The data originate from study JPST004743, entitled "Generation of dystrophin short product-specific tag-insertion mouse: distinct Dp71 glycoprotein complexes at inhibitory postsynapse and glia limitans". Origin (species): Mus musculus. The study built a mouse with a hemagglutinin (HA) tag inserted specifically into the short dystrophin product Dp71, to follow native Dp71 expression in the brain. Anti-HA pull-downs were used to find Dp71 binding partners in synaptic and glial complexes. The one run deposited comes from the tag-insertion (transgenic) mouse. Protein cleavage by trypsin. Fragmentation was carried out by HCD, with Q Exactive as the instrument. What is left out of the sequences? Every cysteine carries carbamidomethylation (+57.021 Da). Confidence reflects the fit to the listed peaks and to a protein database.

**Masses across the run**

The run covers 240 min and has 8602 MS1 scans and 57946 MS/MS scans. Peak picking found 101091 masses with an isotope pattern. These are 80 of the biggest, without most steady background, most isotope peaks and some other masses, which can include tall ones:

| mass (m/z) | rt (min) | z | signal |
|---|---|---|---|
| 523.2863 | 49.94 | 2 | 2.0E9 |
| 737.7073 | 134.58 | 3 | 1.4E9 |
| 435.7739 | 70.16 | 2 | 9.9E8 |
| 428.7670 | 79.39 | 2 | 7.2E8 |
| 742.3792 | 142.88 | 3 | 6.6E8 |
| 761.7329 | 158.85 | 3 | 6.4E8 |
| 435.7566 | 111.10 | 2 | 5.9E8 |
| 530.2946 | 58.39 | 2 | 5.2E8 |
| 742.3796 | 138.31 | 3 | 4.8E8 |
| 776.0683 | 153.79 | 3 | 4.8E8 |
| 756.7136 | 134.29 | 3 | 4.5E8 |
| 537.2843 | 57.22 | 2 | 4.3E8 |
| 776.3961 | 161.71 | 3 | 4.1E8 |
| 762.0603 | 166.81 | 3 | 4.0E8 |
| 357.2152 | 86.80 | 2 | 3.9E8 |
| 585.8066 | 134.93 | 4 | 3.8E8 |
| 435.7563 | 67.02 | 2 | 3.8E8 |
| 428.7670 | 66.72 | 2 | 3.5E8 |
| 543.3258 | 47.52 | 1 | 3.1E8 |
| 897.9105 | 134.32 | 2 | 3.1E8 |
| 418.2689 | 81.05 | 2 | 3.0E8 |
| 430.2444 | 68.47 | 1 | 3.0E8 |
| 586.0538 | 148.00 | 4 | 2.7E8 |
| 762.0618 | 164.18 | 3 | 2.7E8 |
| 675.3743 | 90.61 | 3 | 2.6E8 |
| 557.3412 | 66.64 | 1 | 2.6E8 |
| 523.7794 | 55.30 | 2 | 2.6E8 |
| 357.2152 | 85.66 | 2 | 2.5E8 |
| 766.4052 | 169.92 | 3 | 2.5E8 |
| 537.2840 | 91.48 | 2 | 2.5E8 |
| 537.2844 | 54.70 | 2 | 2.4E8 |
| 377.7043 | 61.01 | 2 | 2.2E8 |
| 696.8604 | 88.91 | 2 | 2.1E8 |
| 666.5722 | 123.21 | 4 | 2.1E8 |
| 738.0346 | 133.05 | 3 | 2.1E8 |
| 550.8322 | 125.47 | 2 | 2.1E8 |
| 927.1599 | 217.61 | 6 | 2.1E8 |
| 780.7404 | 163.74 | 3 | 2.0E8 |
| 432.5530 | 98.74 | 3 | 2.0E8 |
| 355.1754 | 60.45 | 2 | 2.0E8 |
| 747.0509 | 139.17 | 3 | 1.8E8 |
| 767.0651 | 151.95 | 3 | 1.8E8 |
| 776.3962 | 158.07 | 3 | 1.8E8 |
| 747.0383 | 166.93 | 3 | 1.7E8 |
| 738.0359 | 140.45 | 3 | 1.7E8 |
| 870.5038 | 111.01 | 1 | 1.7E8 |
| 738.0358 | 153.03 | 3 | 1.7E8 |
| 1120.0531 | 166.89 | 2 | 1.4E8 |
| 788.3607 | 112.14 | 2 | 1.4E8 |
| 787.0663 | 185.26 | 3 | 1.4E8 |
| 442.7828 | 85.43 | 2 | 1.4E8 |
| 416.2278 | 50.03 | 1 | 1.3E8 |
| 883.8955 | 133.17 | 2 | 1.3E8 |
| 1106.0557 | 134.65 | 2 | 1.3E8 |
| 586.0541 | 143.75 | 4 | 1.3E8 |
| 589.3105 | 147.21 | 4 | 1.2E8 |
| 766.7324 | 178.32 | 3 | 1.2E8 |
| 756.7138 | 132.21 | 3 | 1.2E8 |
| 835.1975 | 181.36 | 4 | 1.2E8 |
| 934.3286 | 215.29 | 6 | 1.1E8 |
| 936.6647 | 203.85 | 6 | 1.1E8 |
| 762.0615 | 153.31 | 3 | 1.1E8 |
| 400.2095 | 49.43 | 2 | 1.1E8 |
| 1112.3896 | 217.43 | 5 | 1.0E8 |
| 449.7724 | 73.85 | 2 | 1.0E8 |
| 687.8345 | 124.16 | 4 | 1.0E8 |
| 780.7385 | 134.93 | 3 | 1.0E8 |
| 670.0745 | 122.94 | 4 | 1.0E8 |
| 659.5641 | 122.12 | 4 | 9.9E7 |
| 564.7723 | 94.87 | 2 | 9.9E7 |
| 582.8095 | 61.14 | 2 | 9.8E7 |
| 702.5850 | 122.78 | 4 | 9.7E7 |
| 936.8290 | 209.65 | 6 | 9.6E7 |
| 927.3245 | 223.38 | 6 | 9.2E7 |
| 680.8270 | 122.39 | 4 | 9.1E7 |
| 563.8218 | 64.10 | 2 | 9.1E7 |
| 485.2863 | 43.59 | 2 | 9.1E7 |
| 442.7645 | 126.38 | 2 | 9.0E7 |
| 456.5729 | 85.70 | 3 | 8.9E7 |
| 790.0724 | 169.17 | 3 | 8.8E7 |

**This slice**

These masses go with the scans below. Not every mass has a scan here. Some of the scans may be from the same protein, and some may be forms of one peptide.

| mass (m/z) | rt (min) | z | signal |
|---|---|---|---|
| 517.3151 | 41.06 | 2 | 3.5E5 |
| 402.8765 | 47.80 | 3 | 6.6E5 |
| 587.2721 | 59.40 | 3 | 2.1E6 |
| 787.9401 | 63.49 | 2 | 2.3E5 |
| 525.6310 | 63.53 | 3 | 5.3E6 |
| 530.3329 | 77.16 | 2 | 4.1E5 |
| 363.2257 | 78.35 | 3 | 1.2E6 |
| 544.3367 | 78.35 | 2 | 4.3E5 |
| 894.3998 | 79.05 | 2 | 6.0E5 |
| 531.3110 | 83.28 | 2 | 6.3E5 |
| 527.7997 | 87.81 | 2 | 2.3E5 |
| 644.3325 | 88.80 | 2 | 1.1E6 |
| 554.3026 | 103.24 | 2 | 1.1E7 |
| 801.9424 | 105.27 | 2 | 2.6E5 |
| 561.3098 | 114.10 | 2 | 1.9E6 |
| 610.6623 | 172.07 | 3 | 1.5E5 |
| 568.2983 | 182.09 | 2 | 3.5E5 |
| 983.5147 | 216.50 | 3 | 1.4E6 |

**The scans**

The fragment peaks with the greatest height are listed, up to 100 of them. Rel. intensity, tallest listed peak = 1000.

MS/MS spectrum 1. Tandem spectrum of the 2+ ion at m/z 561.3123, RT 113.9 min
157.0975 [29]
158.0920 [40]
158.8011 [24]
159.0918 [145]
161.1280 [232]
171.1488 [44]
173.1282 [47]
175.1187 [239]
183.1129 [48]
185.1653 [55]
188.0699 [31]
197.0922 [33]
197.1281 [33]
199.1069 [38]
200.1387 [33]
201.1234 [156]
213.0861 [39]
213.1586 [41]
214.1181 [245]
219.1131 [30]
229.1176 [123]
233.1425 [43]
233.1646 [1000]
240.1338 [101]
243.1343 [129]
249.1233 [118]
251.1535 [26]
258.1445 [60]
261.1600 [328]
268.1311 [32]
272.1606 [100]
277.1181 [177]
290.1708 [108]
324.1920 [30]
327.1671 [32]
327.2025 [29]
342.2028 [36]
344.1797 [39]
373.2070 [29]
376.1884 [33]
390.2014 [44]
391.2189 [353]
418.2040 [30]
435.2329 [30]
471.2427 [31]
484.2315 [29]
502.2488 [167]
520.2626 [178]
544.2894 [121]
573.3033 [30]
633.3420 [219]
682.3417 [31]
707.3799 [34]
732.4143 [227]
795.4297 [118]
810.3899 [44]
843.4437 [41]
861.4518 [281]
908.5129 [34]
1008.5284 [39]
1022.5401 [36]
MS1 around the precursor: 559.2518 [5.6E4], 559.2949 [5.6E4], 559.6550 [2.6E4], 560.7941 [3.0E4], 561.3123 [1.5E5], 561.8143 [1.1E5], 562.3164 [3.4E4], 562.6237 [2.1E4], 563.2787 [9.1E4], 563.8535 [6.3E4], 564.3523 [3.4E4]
Explained peaks:
290.1708 y2
391.2189 y3
520.2626 y4
633.3420 y5
732.4143 y6
861.4518 y7
1008.5284 y8
261.1600 b2
390.2014 b3
272.1606 y2-H2O
373.2070 y3-H2O
502.2488 y4-H2O
843.4437 y7-H2O
233.1646 a2
185.1653 VI-CO internal
201.1234 EV-CO internal
213.1586 VI internal
229.1176 EV internal
243.1343 IE internal
249.1233 FE-CO internal
277.1181 FE internal
324.1920 EVI-H2O internal
342.2028 EVI internal
344.1797 IET internal
376.1884 FEV internal
471.2427 EVIE internal
Sequence: LFEVIETE[+14.0157]K (0.75); else LFEVIETEK[+14.0157] (0.15)
From: Serine/threonine-protein kinase MARK2 (Mark2, Q05512) (or a close relative)

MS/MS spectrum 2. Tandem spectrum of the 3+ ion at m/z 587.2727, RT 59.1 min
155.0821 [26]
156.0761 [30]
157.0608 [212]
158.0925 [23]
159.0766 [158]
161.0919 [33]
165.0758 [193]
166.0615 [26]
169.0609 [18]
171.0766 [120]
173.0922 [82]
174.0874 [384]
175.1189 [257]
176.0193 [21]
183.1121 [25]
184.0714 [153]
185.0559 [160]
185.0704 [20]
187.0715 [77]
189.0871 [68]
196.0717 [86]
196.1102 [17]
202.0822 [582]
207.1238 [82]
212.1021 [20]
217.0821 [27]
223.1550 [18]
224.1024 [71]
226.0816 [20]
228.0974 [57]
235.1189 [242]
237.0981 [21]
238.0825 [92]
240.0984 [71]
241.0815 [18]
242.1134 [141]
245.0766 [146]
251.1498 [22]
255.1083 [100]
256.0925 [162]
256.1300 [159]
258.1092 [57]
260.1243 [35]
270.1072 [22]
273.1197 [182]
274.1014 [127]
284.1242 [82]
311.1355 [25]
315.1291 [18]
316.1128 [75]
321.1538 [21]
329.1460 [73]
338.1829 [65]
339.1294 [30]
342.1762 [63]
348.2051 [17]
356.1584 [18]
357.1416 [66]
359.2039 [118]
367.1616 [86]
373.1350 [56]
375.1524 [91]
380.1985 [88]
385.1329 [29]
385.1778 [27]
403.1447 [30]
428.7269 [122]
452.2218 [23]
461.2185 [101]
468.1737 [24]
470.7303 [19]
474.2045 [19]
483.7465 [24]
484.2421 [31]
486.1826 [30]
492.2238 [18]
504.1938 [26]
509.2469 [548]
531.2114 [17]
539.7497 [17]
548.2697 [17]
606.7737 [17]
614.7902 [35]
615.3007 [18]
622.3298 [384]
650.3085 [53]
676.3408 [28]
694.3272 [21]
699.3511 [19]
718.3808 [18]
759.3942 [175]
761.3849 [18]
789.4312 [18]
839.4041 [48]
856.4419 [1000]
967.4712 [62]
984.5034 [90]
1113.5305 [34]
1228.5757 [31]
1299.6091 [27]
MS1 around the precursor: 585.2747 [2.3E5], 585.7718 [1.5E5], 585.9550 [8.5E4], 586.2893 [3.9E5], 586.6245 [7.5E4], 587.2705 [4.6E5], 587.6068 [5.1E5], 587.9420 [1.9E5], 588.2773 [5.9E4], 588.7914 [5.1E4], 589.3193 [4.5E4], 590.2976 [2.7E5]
Explained peaks:
175.1189 y1
338.1829 y2
452.2218 y3
509.2469 y4
622.3298 y5
759.3942 y6
380.1985 y6++
856.4419 y7
428.7269 y7++
984.5034 y8
1228.5757 y10
614.7902 y10++
1299.6091 y11
650.3085 y11++
202.0822 b2
273.1197 b3
158.0925 y1-NH3
321.1538 y2-NH3
492.2238 y4-NH3
967.4712 y8-NH3
484.2421 y8-NH3++
548.2697 y9-H2O++
184.0714 b2-H2O
185.0559 b2-NH3
255.1083 b3-H2O
256.0925 b3-NH3
356.1584 b4-H2O
357.1416 b4-NH3
174.0874 a2
155.0821 AT-H2O internal
159.0766 SA internal
161.0919 TS-CO internal
171.0766 TS-H2O internal
173.0922 AT internal
187.0715 AD internal
189.0871 TS internal
207.1238 PH-CO internal
217.0821 DE-CO internal
223.1550 HI-CO internal
235.1189 PH internal
240.0984 EQ-H2O internal
242.1134 SAT-H2O internal
245.0766 DE internal
251.1498 HI internal
258.1092 EQ internal
260.1243 SAT internal
274.1014 SAD internal
316.1128 ADE internal
348.2051 PHI internal
373.1350 DEQ internal
375.1524 TSAD internal
403.1447 SADE internal
Sequence: NSATSADEQPHIGNYR (0.99)
From: Serine/threonine-protein kinase MARK2 (Mark2, Q05512)

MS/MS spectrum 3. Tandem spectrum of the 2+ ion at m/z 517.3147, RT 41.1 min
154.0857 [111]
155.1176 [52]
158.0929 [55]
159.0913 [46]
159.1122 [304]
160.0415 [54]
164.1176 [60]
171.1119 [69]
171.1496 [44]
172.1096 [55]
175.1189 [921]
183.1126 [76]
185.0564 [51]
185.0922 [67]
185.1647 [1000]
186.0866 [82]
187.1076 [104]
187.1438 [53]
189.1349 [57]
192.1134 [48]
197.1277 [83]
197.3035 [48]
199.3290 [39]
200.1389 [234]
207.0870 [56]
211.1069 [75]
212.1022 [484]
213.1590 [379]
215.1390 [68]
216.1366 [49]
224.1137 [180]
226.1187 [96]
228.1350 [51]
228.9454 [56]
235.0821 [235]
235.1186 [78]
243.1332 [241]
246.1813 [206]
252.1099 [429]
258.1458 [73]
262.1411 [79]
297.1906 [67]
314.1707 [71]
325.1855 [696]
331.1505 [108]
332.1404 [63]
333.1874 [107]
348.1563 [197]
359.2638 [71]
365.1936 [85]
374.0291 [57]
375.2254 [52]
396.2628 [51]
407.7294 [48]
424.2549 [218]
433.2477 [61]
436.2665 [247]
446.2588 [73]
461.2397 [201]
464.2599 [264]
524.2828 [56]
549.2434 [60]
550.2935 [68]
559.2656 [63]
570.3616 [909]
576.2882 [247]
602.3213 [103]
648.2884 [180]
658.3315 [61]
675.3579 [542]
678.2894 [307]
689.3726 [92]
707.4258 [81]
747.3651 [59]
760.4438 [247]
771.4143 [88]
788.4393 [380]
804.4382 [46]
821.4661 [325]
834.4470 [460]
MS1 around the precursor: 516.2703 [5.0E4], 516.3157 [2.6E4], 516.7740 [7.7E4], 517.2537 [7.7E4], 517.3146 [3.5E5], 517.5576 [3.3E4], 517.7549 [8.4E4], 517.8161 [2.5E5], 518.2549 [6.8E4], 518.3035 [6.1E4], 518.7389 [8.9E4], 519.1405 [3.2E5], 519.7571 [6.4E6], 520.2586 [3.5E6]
Explained peaks:
246.1813 y2
359.2638 y3
570.3616 y5
707.4258 y6
821.4661 y7
213.1590 b2
464.2599 b4
675.3579 b6
788.4393 b7
804.4382 y7-NH3
446.2588 b4-H2O
658.3315 b6-NH3
771.4143 b7-NH3
185.1647 a2
436.2665 a4
760.4438 a7
325.1855 PNI internal
365.1936 LNH internal
424.2549 PNIV internal
Sequence: VLNHPNIVK (0.95)
From: Serine/threonine-protein kinase MARK2 (Mark2, Q05512)

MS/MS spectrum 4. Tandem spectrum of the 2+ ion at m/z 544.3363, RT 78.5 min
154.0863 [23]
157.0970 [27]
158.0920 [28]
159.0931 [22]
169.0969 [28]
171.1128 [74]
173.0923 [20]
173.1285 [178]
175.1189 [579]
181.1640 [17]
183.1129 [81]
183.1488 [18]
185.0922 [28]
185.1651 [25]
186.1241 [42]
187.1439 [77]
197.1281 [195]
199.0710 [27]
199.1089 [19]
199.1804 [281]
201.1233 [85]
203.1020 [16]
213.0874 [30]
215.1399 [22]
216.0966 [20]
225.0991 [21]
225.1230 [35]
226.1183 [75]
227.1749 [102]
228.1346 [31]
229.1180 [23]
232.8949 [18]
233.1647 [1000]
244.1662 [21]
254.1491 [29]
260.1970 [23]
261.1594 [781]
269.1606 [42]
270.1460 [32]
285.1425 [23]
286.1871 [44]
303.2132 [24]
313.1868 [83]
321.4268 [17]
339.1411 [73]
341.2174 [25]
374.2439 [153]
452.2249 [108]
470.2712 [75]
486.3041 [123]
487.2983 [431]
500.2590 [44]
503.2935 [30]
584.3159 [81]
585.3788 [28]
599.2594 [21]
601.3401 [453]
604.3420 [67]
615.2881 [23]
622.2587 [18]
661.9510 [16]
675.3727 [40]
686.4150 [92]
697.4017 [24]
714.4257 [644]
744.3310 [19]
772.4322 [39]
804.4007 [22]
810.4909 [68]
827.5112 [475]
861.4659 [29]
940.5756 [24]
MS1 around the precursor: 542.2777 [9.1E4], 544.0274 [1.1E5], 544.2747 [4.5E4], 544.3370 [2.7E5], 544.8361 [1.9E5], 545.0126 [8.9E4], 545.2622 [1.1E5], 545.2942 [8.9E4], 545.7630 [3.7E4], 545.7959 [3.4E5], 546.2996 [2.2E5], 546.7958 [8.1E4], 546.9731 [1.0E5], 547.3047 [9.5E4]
Explained peaks:
175.1189 y1
303.2132 y2
487.2983 y4
601.3401 y5
714.4257 y6
827.5112 y7
261.1594 b2
374.2439 b3
158.0920 y1-NH3
286.1871 y2-NH3
470.2712 y4-NH3
584.3159 y5-NH3
697.4017 y6-NH3
233.1647 a2
157.0970 PS-CO internal
185.0922 PS internal
199.1804 LI-CO internal
227.1749 LI internal
228.1346 LN internal
313.1868 PSK internal
341.2174 ILN internal
Sequence: FLILNPSKR (0.99)
From: Serine/threonine-protein kinase MARK2 (Mark2, Q05512)

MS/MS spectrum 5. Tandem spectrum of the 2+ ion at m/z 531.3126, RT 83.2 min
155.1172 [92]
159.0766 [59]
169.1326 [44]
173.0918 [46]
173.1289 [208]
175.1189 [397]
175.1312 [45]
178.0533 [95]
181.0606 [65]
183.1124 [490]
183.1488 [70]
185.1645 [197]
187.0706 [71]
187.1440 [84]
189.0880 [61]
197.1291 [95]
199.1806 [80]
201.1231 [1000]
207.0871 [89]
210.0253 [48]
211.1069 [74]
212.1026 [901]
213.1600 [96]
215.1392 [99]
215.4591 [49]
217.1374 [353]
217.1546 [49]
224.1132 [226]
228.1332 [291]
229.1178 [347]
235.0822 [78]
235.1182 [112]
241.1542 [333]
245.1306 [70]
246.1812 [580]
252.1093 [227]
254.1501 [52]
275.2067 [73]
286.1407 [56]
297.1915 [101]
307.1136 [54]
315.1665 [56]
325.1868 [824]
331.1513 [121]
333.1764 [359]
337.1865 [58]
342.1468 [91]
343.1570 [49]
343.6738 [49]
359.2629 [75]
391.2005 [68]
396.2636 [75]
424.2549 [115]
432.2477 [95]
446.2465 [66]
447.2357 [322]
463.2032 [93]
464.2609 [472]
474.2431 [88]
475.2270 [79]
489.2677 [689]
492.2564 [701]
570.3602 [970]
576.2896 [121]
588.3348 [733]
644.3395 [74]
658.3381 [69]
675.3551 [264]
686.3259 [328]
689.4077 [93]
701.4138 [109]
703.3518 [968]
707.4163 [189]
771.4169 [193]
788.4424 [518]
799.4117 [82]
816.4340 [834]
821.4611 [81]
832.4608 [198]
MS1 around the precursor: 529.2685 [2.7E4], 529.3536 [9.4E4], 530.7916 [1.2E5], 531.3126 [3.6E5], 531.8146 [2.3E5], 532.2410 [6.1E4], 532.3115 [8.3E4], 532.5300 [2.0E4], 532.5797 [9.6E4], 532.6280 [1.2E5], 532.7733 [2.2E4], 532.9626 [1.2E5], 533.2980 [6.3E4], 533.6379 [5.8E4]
Compared with scan 3, the neutral mass is about 28.00 Da heavier. The peaks in common include scan 3's y2, y3, y5, y6 and y7. Shifted by that mass: scan 3's b2 to 241.1542, b4 to 492.2564, b6 to 703.3518, b7 to 816.4340.
Explained peaks:
246.1812 y2
359.2629 y3
570.3602 y5
707.4163 y6
821.4611 y7
241.1542 b2
492.2564 b4
703.3518 b6
816.4340 b7
337.1865 b3-H2O
474.2431 b4-H2O
475.2270 b4-NH3
686.3259 b6-NH3
799.4117 b7-NH3
213.1600 a2
464.2609 a4
675.3551 a6
788.4424 a7
325.1868 PNI internal
424.2549 PNIV internal
463.2032 NHPN internal
Sequence: [+27.9949]-VLNHPNIVK (0.80); else none of these (0.20)
From: Serine/threonine-protein kinase MARK2 (Mark2, Q05512), if the peptide is right

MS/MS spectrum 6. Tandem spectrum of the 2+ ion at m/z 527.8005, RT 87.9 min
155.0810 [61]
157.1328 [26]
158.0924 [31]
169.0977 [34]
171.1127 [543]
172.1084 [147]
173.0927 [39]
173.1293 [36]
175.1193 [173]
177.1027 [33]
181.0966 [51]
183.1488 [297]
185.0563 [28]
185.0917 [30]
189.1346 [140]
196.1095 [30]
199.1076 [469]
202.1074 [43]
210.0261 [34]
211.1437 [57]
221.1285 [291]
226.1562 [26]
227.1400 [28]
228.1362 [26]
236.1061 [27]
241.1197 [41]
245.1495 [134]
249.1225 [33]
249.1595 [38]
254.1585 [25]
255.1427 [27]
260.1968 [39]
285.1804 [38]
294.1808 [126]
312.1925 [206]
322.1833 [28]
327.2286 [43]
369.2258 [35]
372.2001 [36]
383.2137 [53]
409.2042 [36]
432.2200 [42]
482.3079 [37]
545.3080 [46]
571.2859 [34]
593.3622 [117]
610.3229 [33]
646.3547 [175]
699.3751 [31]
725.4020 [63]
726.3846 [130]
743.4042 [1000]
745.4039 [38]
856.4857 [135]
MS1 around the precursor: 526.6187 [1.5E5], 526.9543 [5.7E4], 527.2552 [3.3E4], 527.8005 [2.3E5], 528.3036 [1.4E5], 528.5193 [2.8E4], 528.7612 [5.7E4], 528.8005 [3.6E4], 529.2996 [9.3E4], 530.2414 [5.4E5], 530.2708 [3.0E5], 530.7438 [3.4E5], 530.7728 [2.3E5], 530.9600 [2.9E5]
Explained peaks:
175.1193 y1
432.2200 y3
545.3080 y4
646.3547 y5
743.4042 y6
372.2001 y6++
856.4857 y7
199.1076 b2
312.1925 b3
158.0924 y1-NH3
725.4020 y6-H2O
726.3846 y6-NH3
181.0966 b2-H2O
294.1808 b3-H2O
171.1127 a2
183.1488 PL-CO internal
211.1437 PL internal
228.1362 LN internal
Sequence: TPLPTLNE[+14.0157]R (0.75); else TPLPTLNER[+14.0157] (0.15)
From: Serine/threonine-protein kinase MARK2 (Mark2, Q05512)

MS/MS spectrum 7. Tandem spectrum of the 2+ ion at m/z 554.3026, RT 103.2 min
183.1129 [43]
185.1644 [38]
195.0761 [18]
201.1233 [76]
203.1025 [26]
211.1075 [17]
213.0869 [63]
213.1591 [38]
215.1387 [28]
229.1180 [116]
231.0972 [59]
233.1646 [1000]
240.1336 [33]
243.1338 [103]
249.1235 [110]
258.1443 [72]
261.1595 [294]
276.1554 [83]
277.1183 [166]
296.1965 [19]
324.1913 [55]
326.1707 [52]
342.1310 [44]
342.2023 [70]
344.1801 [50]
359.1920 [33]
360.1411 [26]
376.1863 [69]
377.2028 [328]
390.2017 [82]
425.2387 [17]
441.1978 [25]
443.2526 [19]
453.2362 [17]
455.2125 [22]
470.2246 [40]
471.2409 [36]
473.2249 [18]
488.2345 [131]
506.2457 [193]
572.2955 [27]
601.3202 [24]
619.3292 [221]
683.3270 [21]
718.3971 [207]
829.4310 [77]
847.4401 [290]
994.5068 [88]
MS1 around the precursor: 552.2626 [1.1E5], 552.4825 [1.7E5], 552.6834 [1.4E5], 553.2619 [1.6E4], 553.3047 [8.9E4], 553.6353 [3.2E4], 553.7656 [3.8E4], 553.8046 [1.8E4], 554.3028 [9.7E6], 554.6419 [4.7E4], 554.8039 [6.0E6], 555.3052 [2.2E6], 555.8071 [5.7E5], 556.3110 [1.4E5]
Explained peaks:
276.1554 y2
377.2028 y3
506.2457 y4
619.3292 y5
718.3971 y6
847.4401 y7
994.5068 y8
261.1595 b2
390.2017 b3
258.1443 y2-H2O
359.1920 y3-H2O
488.2345 y4-H2O
601.3202 y5-H2O
829.4310 y7-H2O
233.1646 a2
185.1644 VI-CO internal
201.1233 EV-CO internal
203.1025 ET-CO internal
211.1075 EV-H2O internal
213.0869 ET-H2O internal
213.1591 VI internal
215.1387 IE-CO internal
229.1180 EV internal
231.0972 ET internal
243.1338 IE internal
249.1235 FE-CO internal
277.1183 FE internal
324.1913 EVI-H2O internal
326.1707 IET-H2O internal
342.1310 ETE-H2O internal
342.2023 EVI internal
344.1801 IET internal
360.1411 ETE internal
376.1863 FEV internal
443.2526 VIET internal
471.2409 EVIE internal
473.2249 IETE internal
Sequence: LFEVIETEK (0.99)
From: Serine/threonine-protein kinase MARK2 (Mark2, Q05512) (or a close relative)

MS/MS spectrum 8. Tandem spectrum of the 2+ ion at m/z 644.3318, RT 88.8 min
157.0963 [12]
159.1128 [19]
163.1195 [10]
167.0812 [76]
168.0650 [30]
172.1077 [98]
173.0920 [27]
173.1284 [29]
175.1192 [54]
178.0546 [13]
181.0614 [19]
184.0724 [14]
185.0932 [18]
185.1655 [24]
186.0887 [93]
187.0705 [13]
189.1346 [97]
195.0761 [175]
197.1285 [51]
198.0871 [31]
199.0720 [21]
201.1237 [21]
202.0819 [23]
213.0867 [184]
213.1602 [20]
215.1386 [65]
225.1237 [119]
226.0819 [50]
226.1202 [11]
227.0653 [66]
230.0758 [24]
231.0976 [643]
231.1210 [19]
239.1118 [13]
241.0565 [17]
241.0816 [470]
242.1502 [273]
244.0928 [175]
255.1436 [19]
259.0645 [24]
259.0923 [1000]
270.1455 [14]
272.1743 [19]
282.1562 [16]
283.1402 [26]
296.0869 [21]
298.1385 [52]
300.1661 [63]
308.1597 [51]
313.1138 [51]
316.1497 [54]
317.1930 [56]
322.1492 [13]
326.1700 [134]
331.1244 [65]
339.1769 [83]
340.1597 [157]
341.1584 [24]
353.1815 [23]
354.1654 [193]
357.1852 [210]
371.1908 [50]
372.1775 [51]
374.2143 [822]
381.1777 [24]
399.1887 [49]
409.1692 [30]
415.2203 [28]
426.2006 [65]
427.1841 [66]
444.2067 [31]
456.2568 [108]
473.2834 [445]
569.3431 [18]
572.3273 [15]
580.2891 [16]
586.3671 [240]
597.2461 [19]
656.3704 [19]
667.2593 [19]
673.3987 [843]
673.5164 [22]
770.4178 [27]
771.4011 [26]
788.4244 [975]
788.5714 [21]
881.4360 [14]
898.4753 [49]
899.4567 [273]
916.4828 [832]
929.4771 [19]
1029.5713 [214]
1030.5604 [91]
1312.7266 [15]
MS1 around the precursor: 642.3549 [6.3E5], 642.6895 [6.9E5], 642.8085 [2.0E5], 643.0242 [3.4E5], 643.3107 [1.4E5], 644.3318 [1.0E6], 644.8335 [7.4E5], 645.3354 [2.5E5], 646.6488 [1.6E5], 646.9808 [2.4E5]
Explained peaks:
189.1346 y1
317.1930 y2
374.2143 y3
473.2834 y4
586.3671 y5
673.3987 y6
788.4244 y7
916.4828 y8
1029.5713 y9
259.0923 b2
372.1775 b3
172.1077 y1-NH3
300.1661 y2-NH3
357.1852 y3-NH3
456.2568 y4-NH3
569.3431 y5-NH3
656.3704 y6-NH3
770.4178 y7-H2O
771.4011 y7-NH3
898.4753 y8-H2O
899.4567 y8-NH3
241.0816 b2-H2O
354.1654 b3-H2O
597.2461 b5-H2O
231.0976 a2
157.0963 VG internal
173.1284 SL-CO internal
185.1655 LV-CO internal
186.0887 GQ internal
201.1237 SL internal
213.1602 LV internal
242.1502 IQ internal
244.0928 QD internal
298.1385 DSL-H2O internal
313.1138 QDS-H2O internal
316.1497 DSL internal
331.1244 QDS internal
353.1815 EIQ-H2O internal
371.1908 EIQ internal
415.2203 DSLV internal
444.2067 IQDS internal
Sequence: EEIQDSLVGQR[+14.0157] (0.90)
From: Serine/threonine-protein kinase MARK2 (Mark2, Q05512)

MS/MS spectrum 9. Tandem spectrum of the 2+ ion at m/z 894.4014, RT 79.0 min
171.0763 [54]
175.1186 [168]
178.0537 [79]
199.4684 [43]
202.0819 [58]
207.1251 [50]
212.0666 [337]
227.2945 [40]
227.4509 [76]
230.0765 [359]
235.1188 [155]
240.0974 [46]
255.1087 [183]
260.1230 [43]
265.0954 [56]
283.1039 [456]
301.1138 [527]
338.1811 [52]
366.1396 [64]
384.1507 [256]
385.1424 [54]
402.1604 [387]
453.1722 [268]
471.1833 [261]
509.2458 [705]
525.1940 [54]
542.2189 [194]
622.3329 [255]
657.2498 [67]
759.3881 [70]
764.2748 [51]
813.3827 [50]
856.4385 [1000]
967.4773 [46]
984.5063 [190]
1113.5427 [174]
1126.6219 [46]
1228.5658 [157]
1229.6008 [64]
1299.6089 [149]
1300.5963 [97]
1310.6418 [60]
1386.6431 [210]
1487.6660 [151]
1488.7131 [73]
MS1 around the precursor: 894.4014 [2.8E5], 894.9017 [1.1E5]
Compared with scan 2, this peptide measures about 27.99 Da heavier. Shared peaks include that scan's y2, y4, y5, y6, y7, y8, y10 and y11. Moved by the same mass: scan 2's b2 to 230.0765, b3 to 301.1138.
Explained peaks:
175.1186 y1
338.1811 y2
509.2458 y4
622.3329 y5
759.3881 y6
856.4385 y7
984.5063 y8
1113.5427 y9
1228.5658 y10
1299.6089 y11
1386.6431 y12
230.0765 b2
301.1138 b3
402.1604 b4
967.4773 y8-NH3
212.0666 b2-H2O
283.1039 b3-H2O
384.1507 b4-H2O
471.1833 b5-H2O
542.2189 b6-H2O
657.2498 b7-H2O
202.0819 a2
207.1251 PH-CO internal
235.1188 PH internal
260.1230 SAT internal
Sequence: [+27.9949]-NSATSADEQPHIGNYR (0.90)
From: Serine/threonine-protein kinase MARK2 (Mark2, Q05512)

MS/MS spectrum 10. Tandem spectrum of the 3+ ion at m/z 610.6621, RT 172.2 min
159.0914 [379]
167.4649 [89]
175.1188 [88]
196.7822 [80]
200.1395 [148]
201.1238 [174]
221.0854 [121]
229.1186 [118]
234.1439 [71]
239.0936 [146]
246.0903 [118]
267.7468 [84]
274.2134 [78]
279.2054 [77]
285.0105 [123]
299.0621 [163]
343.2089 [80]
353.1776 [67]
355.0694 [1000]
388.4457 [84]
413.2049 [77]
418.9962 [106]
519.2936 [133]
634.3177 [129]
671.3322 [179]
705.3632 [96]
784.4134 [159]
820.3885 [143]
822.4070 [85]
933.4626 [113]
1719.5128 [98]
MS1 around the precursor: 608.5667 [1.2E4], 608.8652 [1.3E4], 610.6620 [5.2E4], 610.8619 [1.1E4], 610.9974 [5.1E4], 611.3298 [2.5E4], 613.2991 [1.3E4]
Explained peaks: nothing assigned
Sequence: not identified

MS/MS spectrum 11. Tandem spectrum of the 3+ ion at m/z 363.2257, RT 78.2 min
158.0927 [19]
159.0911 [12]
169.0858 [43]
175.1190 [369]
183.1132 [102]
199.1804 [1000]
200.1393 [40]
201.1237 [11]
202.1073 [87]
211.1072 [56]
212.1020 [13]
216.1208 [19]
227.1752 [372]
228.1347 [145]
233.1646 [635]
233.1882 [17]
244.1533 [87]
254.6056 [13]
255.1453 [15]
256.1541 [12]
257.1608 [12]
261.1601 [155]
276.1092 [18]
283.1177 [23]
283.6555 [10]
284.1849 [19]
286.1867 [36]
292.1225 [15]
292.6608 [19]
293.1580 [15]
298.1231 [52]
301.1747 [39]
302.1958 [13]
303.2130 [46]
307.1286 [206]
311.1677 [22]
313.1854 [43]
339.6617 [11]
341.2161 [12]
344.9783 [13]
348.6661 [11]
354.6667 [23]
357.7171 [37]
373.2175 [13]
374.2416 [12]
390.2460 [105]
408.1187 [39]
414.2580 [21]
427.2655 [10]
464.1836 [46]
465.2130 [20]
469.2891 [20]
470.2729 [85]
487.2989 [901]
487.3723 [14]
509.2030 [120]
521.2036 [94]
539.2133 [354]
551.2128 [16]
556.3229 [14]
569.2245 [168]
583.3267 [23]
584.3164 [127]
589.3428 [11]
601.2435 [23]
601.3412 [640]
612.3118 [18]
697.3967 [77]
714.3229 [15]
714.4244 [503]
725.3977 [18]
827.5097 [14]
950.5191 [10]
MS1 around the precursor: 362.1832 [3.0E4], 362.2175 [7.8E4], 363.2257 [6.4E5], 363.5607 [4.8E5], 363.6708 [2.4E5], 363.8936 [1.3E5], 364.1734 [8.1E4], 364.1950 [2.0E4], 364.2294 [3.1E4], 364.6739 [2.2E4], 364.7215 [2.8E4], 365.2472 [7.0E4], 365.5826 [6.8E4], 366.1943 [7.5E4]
Same neutral mass as scan 4, in a different charge state and at about the same time. The peaks in common include that scan's b2, b3, y1, y2, y4, y5, y6 and y7.
Explained peaks:
175.1190 y1
303.2130 y2
390.2460 y3
487.2989 y4
244.1533 y4++
601.3412 y5
301.1747 y5++
714.4244 y6
357.7171 y6++
827.5097 y7
414.2580 y7++
261.1601 b2
374.2416 b3
158.0927 y1-NH3
286.1867 y2-NH3
373.2175 y3-NH3
469.2891 y4-H2O
470.2729 y4-NH3
583.3267 y5-H2O
584.3164 y5-NH3
292.6608 y5-NH3++
697.3967 y6-NH3
233.1646 a2
199.1804 LI-CO internal
200.1393 LN-CO internal
212.1020 NP internal
227.1752 LI internal
228.1347 LN internal
313.1854 PSK internal
341.2161 ILN internal
Sequence: FLILNPSKR (0.99)
From: Serine/threonine-protein kinase MARK2 (Mark2, Q05512)

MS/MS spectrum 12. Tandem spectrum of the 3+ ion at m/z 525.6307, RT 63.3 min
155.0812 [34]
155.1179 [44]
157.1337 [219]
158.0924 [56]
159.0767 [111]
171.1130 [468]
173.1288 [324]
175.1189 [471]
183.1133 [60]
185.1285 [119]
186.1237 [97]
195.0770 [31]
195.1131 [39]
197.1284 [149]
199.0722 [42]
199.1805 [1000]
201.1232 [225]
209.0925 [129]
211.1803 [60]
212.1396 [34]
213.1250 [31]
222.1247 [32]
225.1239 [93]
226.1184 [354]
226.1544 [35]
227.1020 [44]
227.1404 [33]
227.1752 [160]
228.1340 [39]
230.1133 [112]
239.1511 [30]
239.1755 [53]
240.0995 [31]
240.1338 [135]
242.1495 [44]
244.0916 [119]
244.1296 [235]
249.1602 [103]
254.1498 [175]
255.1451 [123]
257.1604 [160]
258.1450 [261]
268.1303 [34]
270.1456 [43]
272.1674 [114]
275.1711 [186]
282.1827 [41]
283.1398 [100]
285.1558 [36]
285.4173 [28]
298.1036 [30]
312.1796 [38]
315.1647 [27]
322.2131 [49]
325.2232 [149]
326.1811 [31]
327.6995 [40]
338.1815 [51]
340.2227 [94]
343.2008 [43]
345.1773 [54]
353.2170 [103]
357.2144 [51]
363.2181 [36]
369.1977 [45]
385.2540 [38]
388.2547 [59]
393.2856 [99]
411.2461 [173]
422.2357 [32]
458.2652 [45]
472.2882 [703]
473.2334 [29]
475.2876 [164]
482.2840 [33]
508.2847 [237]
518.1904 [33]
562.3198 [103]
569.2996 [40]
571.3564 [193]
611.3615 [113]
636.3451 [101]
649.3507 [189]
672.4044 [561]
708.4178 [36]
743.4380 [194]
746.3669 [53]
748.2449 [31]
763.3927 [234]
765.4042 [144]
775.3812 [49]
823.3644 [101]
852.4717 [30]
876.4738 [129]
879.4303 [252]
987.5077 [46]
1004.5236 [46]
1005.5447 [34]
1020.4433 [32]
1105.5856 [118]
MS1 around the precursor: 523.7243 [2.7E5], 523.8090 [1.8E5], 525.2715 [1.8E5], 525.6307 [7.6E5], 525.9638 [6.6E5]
Explained peaks:
275.1711 y2
388.2547 y3
475.2876 y4
562.3198 y5
649.3507 y6
763.3927 y7
876.4738 y8
1105.5856 y10
227.1752 b2
257.1604 y2-H2O
258.1450 y2-NH3
458.2652 y4-NH3
746.3669 y7-NH3
987.5077 y9-NH3
227.1404 b4-NH3++
199.1805 a2
315.1647 LNS internal
345.1773 DKT internal
357.2144 IDK internal
473.2334 DKTQ internal
Sequence: IIDKTQLNSSSLQK (0.99)
From: Serine/threonine-protein kinase MARK2 (Mark2, Q05512)

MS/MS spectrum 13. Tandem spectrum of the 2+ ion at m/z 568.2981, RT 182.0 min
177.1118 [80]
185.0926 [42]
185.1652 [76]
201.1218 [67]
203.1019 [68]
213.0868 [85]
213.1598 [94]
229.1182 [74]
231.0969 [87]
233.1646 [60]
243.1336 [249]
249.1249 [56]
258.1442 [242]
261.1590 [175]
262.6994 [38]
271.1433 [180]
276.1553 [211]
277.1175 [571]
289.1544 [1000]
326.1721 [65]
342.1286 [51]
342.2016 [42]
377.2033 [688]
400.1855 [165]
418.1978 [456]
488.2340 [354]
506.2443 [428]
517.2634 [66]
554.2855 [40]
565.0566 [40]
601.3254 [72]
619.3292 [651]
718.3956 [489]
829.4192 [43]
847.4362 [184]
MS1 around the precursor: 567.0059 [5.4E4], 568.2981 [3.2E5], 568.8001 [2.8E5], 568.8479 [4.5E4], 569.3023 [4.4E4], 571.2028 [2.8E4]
Relative to scan 7, this peptide measures about 27.99 Da heavier. Shared peaks include that scan's y2, y3, y4, y5, y6 and y7. Shifted by that mass: that scan's b2 to 289.1544, b3 to 418.1978.
Explained peaks:
276.1553 y2
377.2033 y3
506.2443 y4
619.3292 y5
718.3956 y6
847.4362 y7
289.1544 b2
418.1978 b3
517.2634 b4
258.1442 y2-H2O
488.2340 y4-H2O
601.3254 y5-H2O
271.1433 b2-H2O
400.1855 b3-H2O
261.1590 a2
185.1652 VI-CO internal
201.1218 EV-CO internal
203.1019 ET-CO internal
213.0868 ET-H2O internal
213.1598 VI internal
229.1182 EV internal
231.0969 ET internal
243.1336 IE internal
249.1249 FE-CO internal
277.1175 FE internal
342.2016 EVI internal
Sequence: [+27.9949]-LFEVIETEK (0.90)
From: Serine/threonine-protein kinase MARK2 (Mark2, Q05512) (or a close relative)

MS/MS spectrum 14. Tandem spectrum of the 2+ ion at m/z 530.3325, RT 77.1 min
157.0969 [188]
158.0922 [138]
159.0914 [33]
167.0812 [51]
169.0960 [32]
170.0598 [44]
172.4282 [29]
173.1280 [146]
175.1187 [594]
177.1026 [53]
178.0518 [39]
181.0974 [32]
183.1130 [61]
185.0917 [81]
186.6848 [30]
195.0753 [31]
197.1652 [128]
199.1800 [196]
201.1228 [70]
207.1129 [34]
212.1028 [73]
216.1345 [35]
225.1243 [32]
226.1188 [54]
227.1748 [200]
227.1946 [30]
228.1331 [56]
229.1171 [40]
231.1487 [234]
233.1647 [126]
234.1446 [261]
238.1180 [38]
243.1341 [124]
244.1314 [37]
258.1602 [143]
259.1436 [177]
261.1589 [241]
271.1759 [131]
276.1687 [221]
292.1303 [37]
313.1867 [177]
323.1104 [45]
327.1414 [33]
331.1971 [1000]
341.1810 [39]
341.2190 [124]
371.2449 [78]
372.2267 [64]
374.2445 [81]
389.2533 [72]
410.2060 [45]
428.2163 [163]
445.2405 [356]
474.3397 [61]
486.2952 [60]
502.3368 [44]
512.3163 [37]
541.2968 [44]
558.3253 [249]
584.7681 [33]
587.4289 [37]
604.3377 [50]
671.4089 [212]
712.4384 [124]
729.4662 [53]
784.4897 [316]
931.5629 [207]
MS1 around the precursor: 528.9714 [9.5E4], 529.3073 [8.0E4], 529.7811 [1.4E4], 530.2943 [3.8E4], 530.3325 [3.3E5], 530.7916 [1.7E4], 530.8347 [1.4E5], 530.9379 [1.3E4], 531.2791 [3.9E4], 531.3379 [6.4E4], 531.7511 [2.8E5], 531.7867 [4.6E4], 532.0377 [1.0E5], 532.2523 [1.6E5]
Explained peaks:
234.1446 y2
331.1971 y3
445.2405 y4
558.3253 y5
671.4089 y6
784.4897 y7
931.5629 y8
276.1687 b2
389.2533 b3
502.3368 b4
729.4662 b6
216.1345 y2-H2O
313.1867 y3-H2O
428.2163 y4-NH3
541.2968 y5-NH3
258.1602 b2-H2O
259.1436 b2-NH3
371.2449 b3-H2O
372.2267 b3-NH3
712.4384 b6-NH3
474.3397 a4
157.0969 PS-CO internal
167.0812 PS-H2O internal
185.0917 PS internal
199.1800 LI-CO internal
212.1028 NP internal
227.1748 LI internal
228.1331 LN internal
233.1647 FL-CO internal
261.1589 FL internal
341.2190 ILN internal
374.2445 FLI internal
Sequence: KFLILNPSK (0.99)
From: Serine/threonine-protein kinase MARK2 (Mark2, Q05512)

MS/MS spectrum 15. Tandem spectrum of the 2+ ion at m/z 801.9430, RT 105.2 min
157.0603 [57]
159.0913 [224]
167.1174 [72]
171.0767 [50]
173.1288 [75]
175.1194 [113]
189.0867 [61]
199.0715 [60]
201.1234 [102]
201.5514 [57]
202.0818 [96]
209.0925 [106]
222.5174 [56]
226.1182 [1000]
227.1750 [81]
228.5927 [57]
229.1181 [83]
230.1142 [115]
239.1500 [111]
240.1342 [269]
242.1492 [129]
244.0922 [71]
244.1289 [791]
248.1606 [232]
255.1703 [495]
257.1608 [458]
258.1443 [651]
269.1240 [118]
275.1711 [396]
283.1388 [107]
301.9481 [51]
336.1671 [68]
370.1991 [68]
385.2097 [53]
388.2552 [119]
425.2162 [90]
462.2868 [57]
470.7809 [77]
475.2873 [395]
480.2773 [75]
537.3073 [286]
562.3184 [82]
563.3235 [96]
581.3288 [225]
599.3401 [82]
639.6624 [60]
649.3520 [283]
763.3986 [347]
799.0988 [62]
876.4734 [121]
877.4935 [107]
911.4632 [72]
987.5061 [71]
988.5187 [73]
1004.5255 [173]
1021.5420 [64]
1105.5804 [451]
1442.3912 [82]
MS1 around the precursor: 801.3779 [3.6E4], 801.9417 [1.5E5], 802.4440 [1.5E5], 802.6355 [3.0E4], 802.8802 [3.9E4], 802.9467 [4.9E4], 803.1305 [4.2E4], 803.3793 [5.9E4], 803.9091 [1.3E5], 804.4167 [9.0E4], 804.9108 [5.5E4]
Against scan 12, this peptide measures about 28.00 Da heavier. Shared peaks include that scan's y2, y3, y4, y5, y6, y7, y8 and y10. Moved by the same mass: scan 12's b2 to 255.1703.
Explained peaks:
275.1711 y2
388.2552 y3
475.2873 y4
562.3184 y5
649.3520 y6
763.3986 y7
876.4734 y8
1105.5804 y10
255.1703 b2
370.1991 b3
599.3401 b5
257.1608 y2-H2O
258.1443 y2-NH3
987.5061 y9-NH3
480.2773 b4-H2O
581.3288 b5-H2O
227.1750 a2
173.1288 SL-CO internal
201.1234 SL internal
202.0818 NS internal
229.1181 ID internal
230.1142 TQ internal
242.1492 QL internal
244.1289 DK internal
Sequence: [+27.9949]-IIDKTQLNSSSLQK (0.90)
From: Serine/threonine-protein kinase MARK2 (Mark2, Q05512)

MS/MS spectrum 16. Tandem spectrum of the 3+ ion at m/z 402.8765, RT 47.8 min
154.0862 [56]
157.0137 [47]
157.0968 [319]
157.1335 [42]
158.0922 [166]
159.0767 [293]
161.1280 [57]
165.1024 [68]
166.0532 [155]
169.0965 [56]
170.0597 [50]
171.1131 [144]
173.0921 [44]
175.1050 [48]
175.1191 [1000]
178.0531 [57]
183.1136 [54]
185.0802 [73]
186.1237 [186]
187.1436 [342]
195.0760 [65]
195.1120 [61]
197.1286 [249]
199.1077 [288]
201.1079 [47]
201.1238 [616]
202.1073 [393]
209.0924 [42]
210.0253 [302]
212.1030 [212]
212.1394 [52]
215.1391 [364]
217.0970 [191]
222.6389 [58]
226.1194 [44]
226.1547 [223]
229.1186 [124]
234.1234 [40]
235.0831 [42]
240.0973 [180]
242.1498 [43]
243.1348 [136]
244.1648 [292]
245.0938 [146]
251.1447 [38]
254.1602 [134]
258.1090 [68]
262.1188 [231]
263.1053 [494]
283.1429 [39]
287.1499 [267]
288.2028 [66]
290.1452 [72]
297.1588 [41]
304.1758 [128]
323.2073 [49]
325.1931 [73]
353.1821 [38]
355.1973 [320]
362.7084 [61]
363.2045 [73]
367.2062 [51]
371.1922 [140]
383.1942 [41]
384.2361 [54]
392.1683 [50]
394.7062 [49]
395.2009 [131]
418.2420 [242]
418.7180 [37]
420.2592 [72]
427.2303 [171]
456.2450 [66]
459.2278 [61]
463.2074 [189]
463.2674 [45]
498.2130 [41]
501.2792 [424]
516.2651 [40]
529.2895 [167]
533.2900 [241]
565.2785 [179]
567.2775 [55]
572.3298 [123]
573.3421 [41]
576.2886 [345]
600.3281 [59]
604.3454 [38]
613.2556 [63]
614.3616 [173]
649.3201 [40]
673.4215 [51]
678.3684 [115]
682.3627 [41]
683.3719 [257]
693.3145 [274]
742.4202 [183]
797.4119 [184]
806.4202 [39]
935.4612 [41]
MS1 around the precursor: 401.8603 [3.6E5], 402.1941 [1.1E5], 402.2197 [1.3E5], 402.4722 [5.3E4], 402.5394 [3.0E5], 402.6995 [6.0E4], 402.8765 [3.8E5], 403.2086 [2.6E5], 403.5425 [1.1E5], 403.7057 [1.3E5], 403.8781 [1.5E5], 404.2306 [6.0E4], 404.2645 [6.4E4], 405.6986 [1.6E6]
Explained peaks:
175.1191 y1
290.1452 y2
418.2420 y3
565.2785 y4
283.1429 y4++
678.3684 y5
806.4202 y6
935.4612 y7
159.0767 b2
158.0922 y1-NH3
201.1079 y3-NH3++
501.2792 y4-CH4SO
251.1447 y4-CH4SO++
614.3616 y5-CH4SO
742.4202 y6-CH4SO
394.7062 y6-H2O++
395.2009 y6-NH3++
459.2278 y7-H2O++
516.2651 y8-NH3++
383.1942 b4-H2O
244.1648 a3
Sequence: GTLEQIM[+15.9949]KDR (0.99)
From: Serine/threonine-protein kinase MARK2 (Mark2, Q05512) (or a close relative)

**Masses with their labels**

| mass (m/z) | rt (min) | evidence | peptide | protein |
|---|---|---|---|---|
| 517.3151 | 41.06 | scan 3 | VLNHPNIVK | Mark2 |
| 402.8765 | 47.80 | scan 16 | GTLEQIM[+15.9949]KDR | Mark2 (or a close relative) |
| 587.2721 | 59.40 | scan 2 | NSATSADEQPHIGNYR | Mark2 |
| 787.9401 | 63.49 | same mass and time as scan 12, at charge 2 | IIDKTQLNSSSLQK | Mark2 |
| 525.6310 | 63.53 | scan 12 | IIDKTQLNSSSLQK | Mark2 |
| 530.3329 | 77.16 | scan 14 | KFLILNPSK | Mark2 |
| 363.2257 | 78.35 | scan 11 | FLILNPSKR | Mark2 |
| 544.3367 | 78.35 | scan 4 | FLILNPSKR | Mark2 |
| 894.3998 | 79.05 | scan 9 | [+27.9949]-NSATSADEQPHIGNYR | Mark2 |
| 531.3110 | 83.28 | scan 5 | [+27.9949]-VLNHPNIVK (uncertain) | Mark2, if the peptide is right |
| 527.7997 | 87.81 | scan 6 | TPLPTLNE[+14.0157]R (site uncertain) | Mark2 |
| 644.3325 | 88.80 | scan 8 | EEIQDSLVGQR[+14.0157] | Mark2 |
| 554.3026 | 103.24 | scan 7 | LFEVIETEK | Mark2 (or a close relative) |
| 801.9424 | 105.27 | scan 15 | [+27.9949]-IIDKTQLNSSSLQK | Mark2 |
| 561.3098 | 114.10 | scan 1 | LFEVIETE[+14.0157]K (site uncertain) | Mark2 (or a close relative) |
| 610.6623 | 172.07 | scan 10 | unassigned | - |
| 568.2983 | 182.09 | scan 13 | [+27.9949]-LFEVIETEK | Mark2 (or a close relative) |
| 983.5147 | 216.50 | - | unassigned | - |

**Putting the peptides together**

- Scans 1, 2, 3, 4, 6, 7, 8, 9, 11, 12, 13, 14, 15 and 16: 9 peptides of Serine/threonine-protein kinase MARK2 (Mark2, Q05512). These scans cover residues 6-14, 39-54, 83-96, 106-123, 283-302 and 340-350 of its 776 residues. 2 of the peptides could also come from a close relative. Scan 5 may belong here too.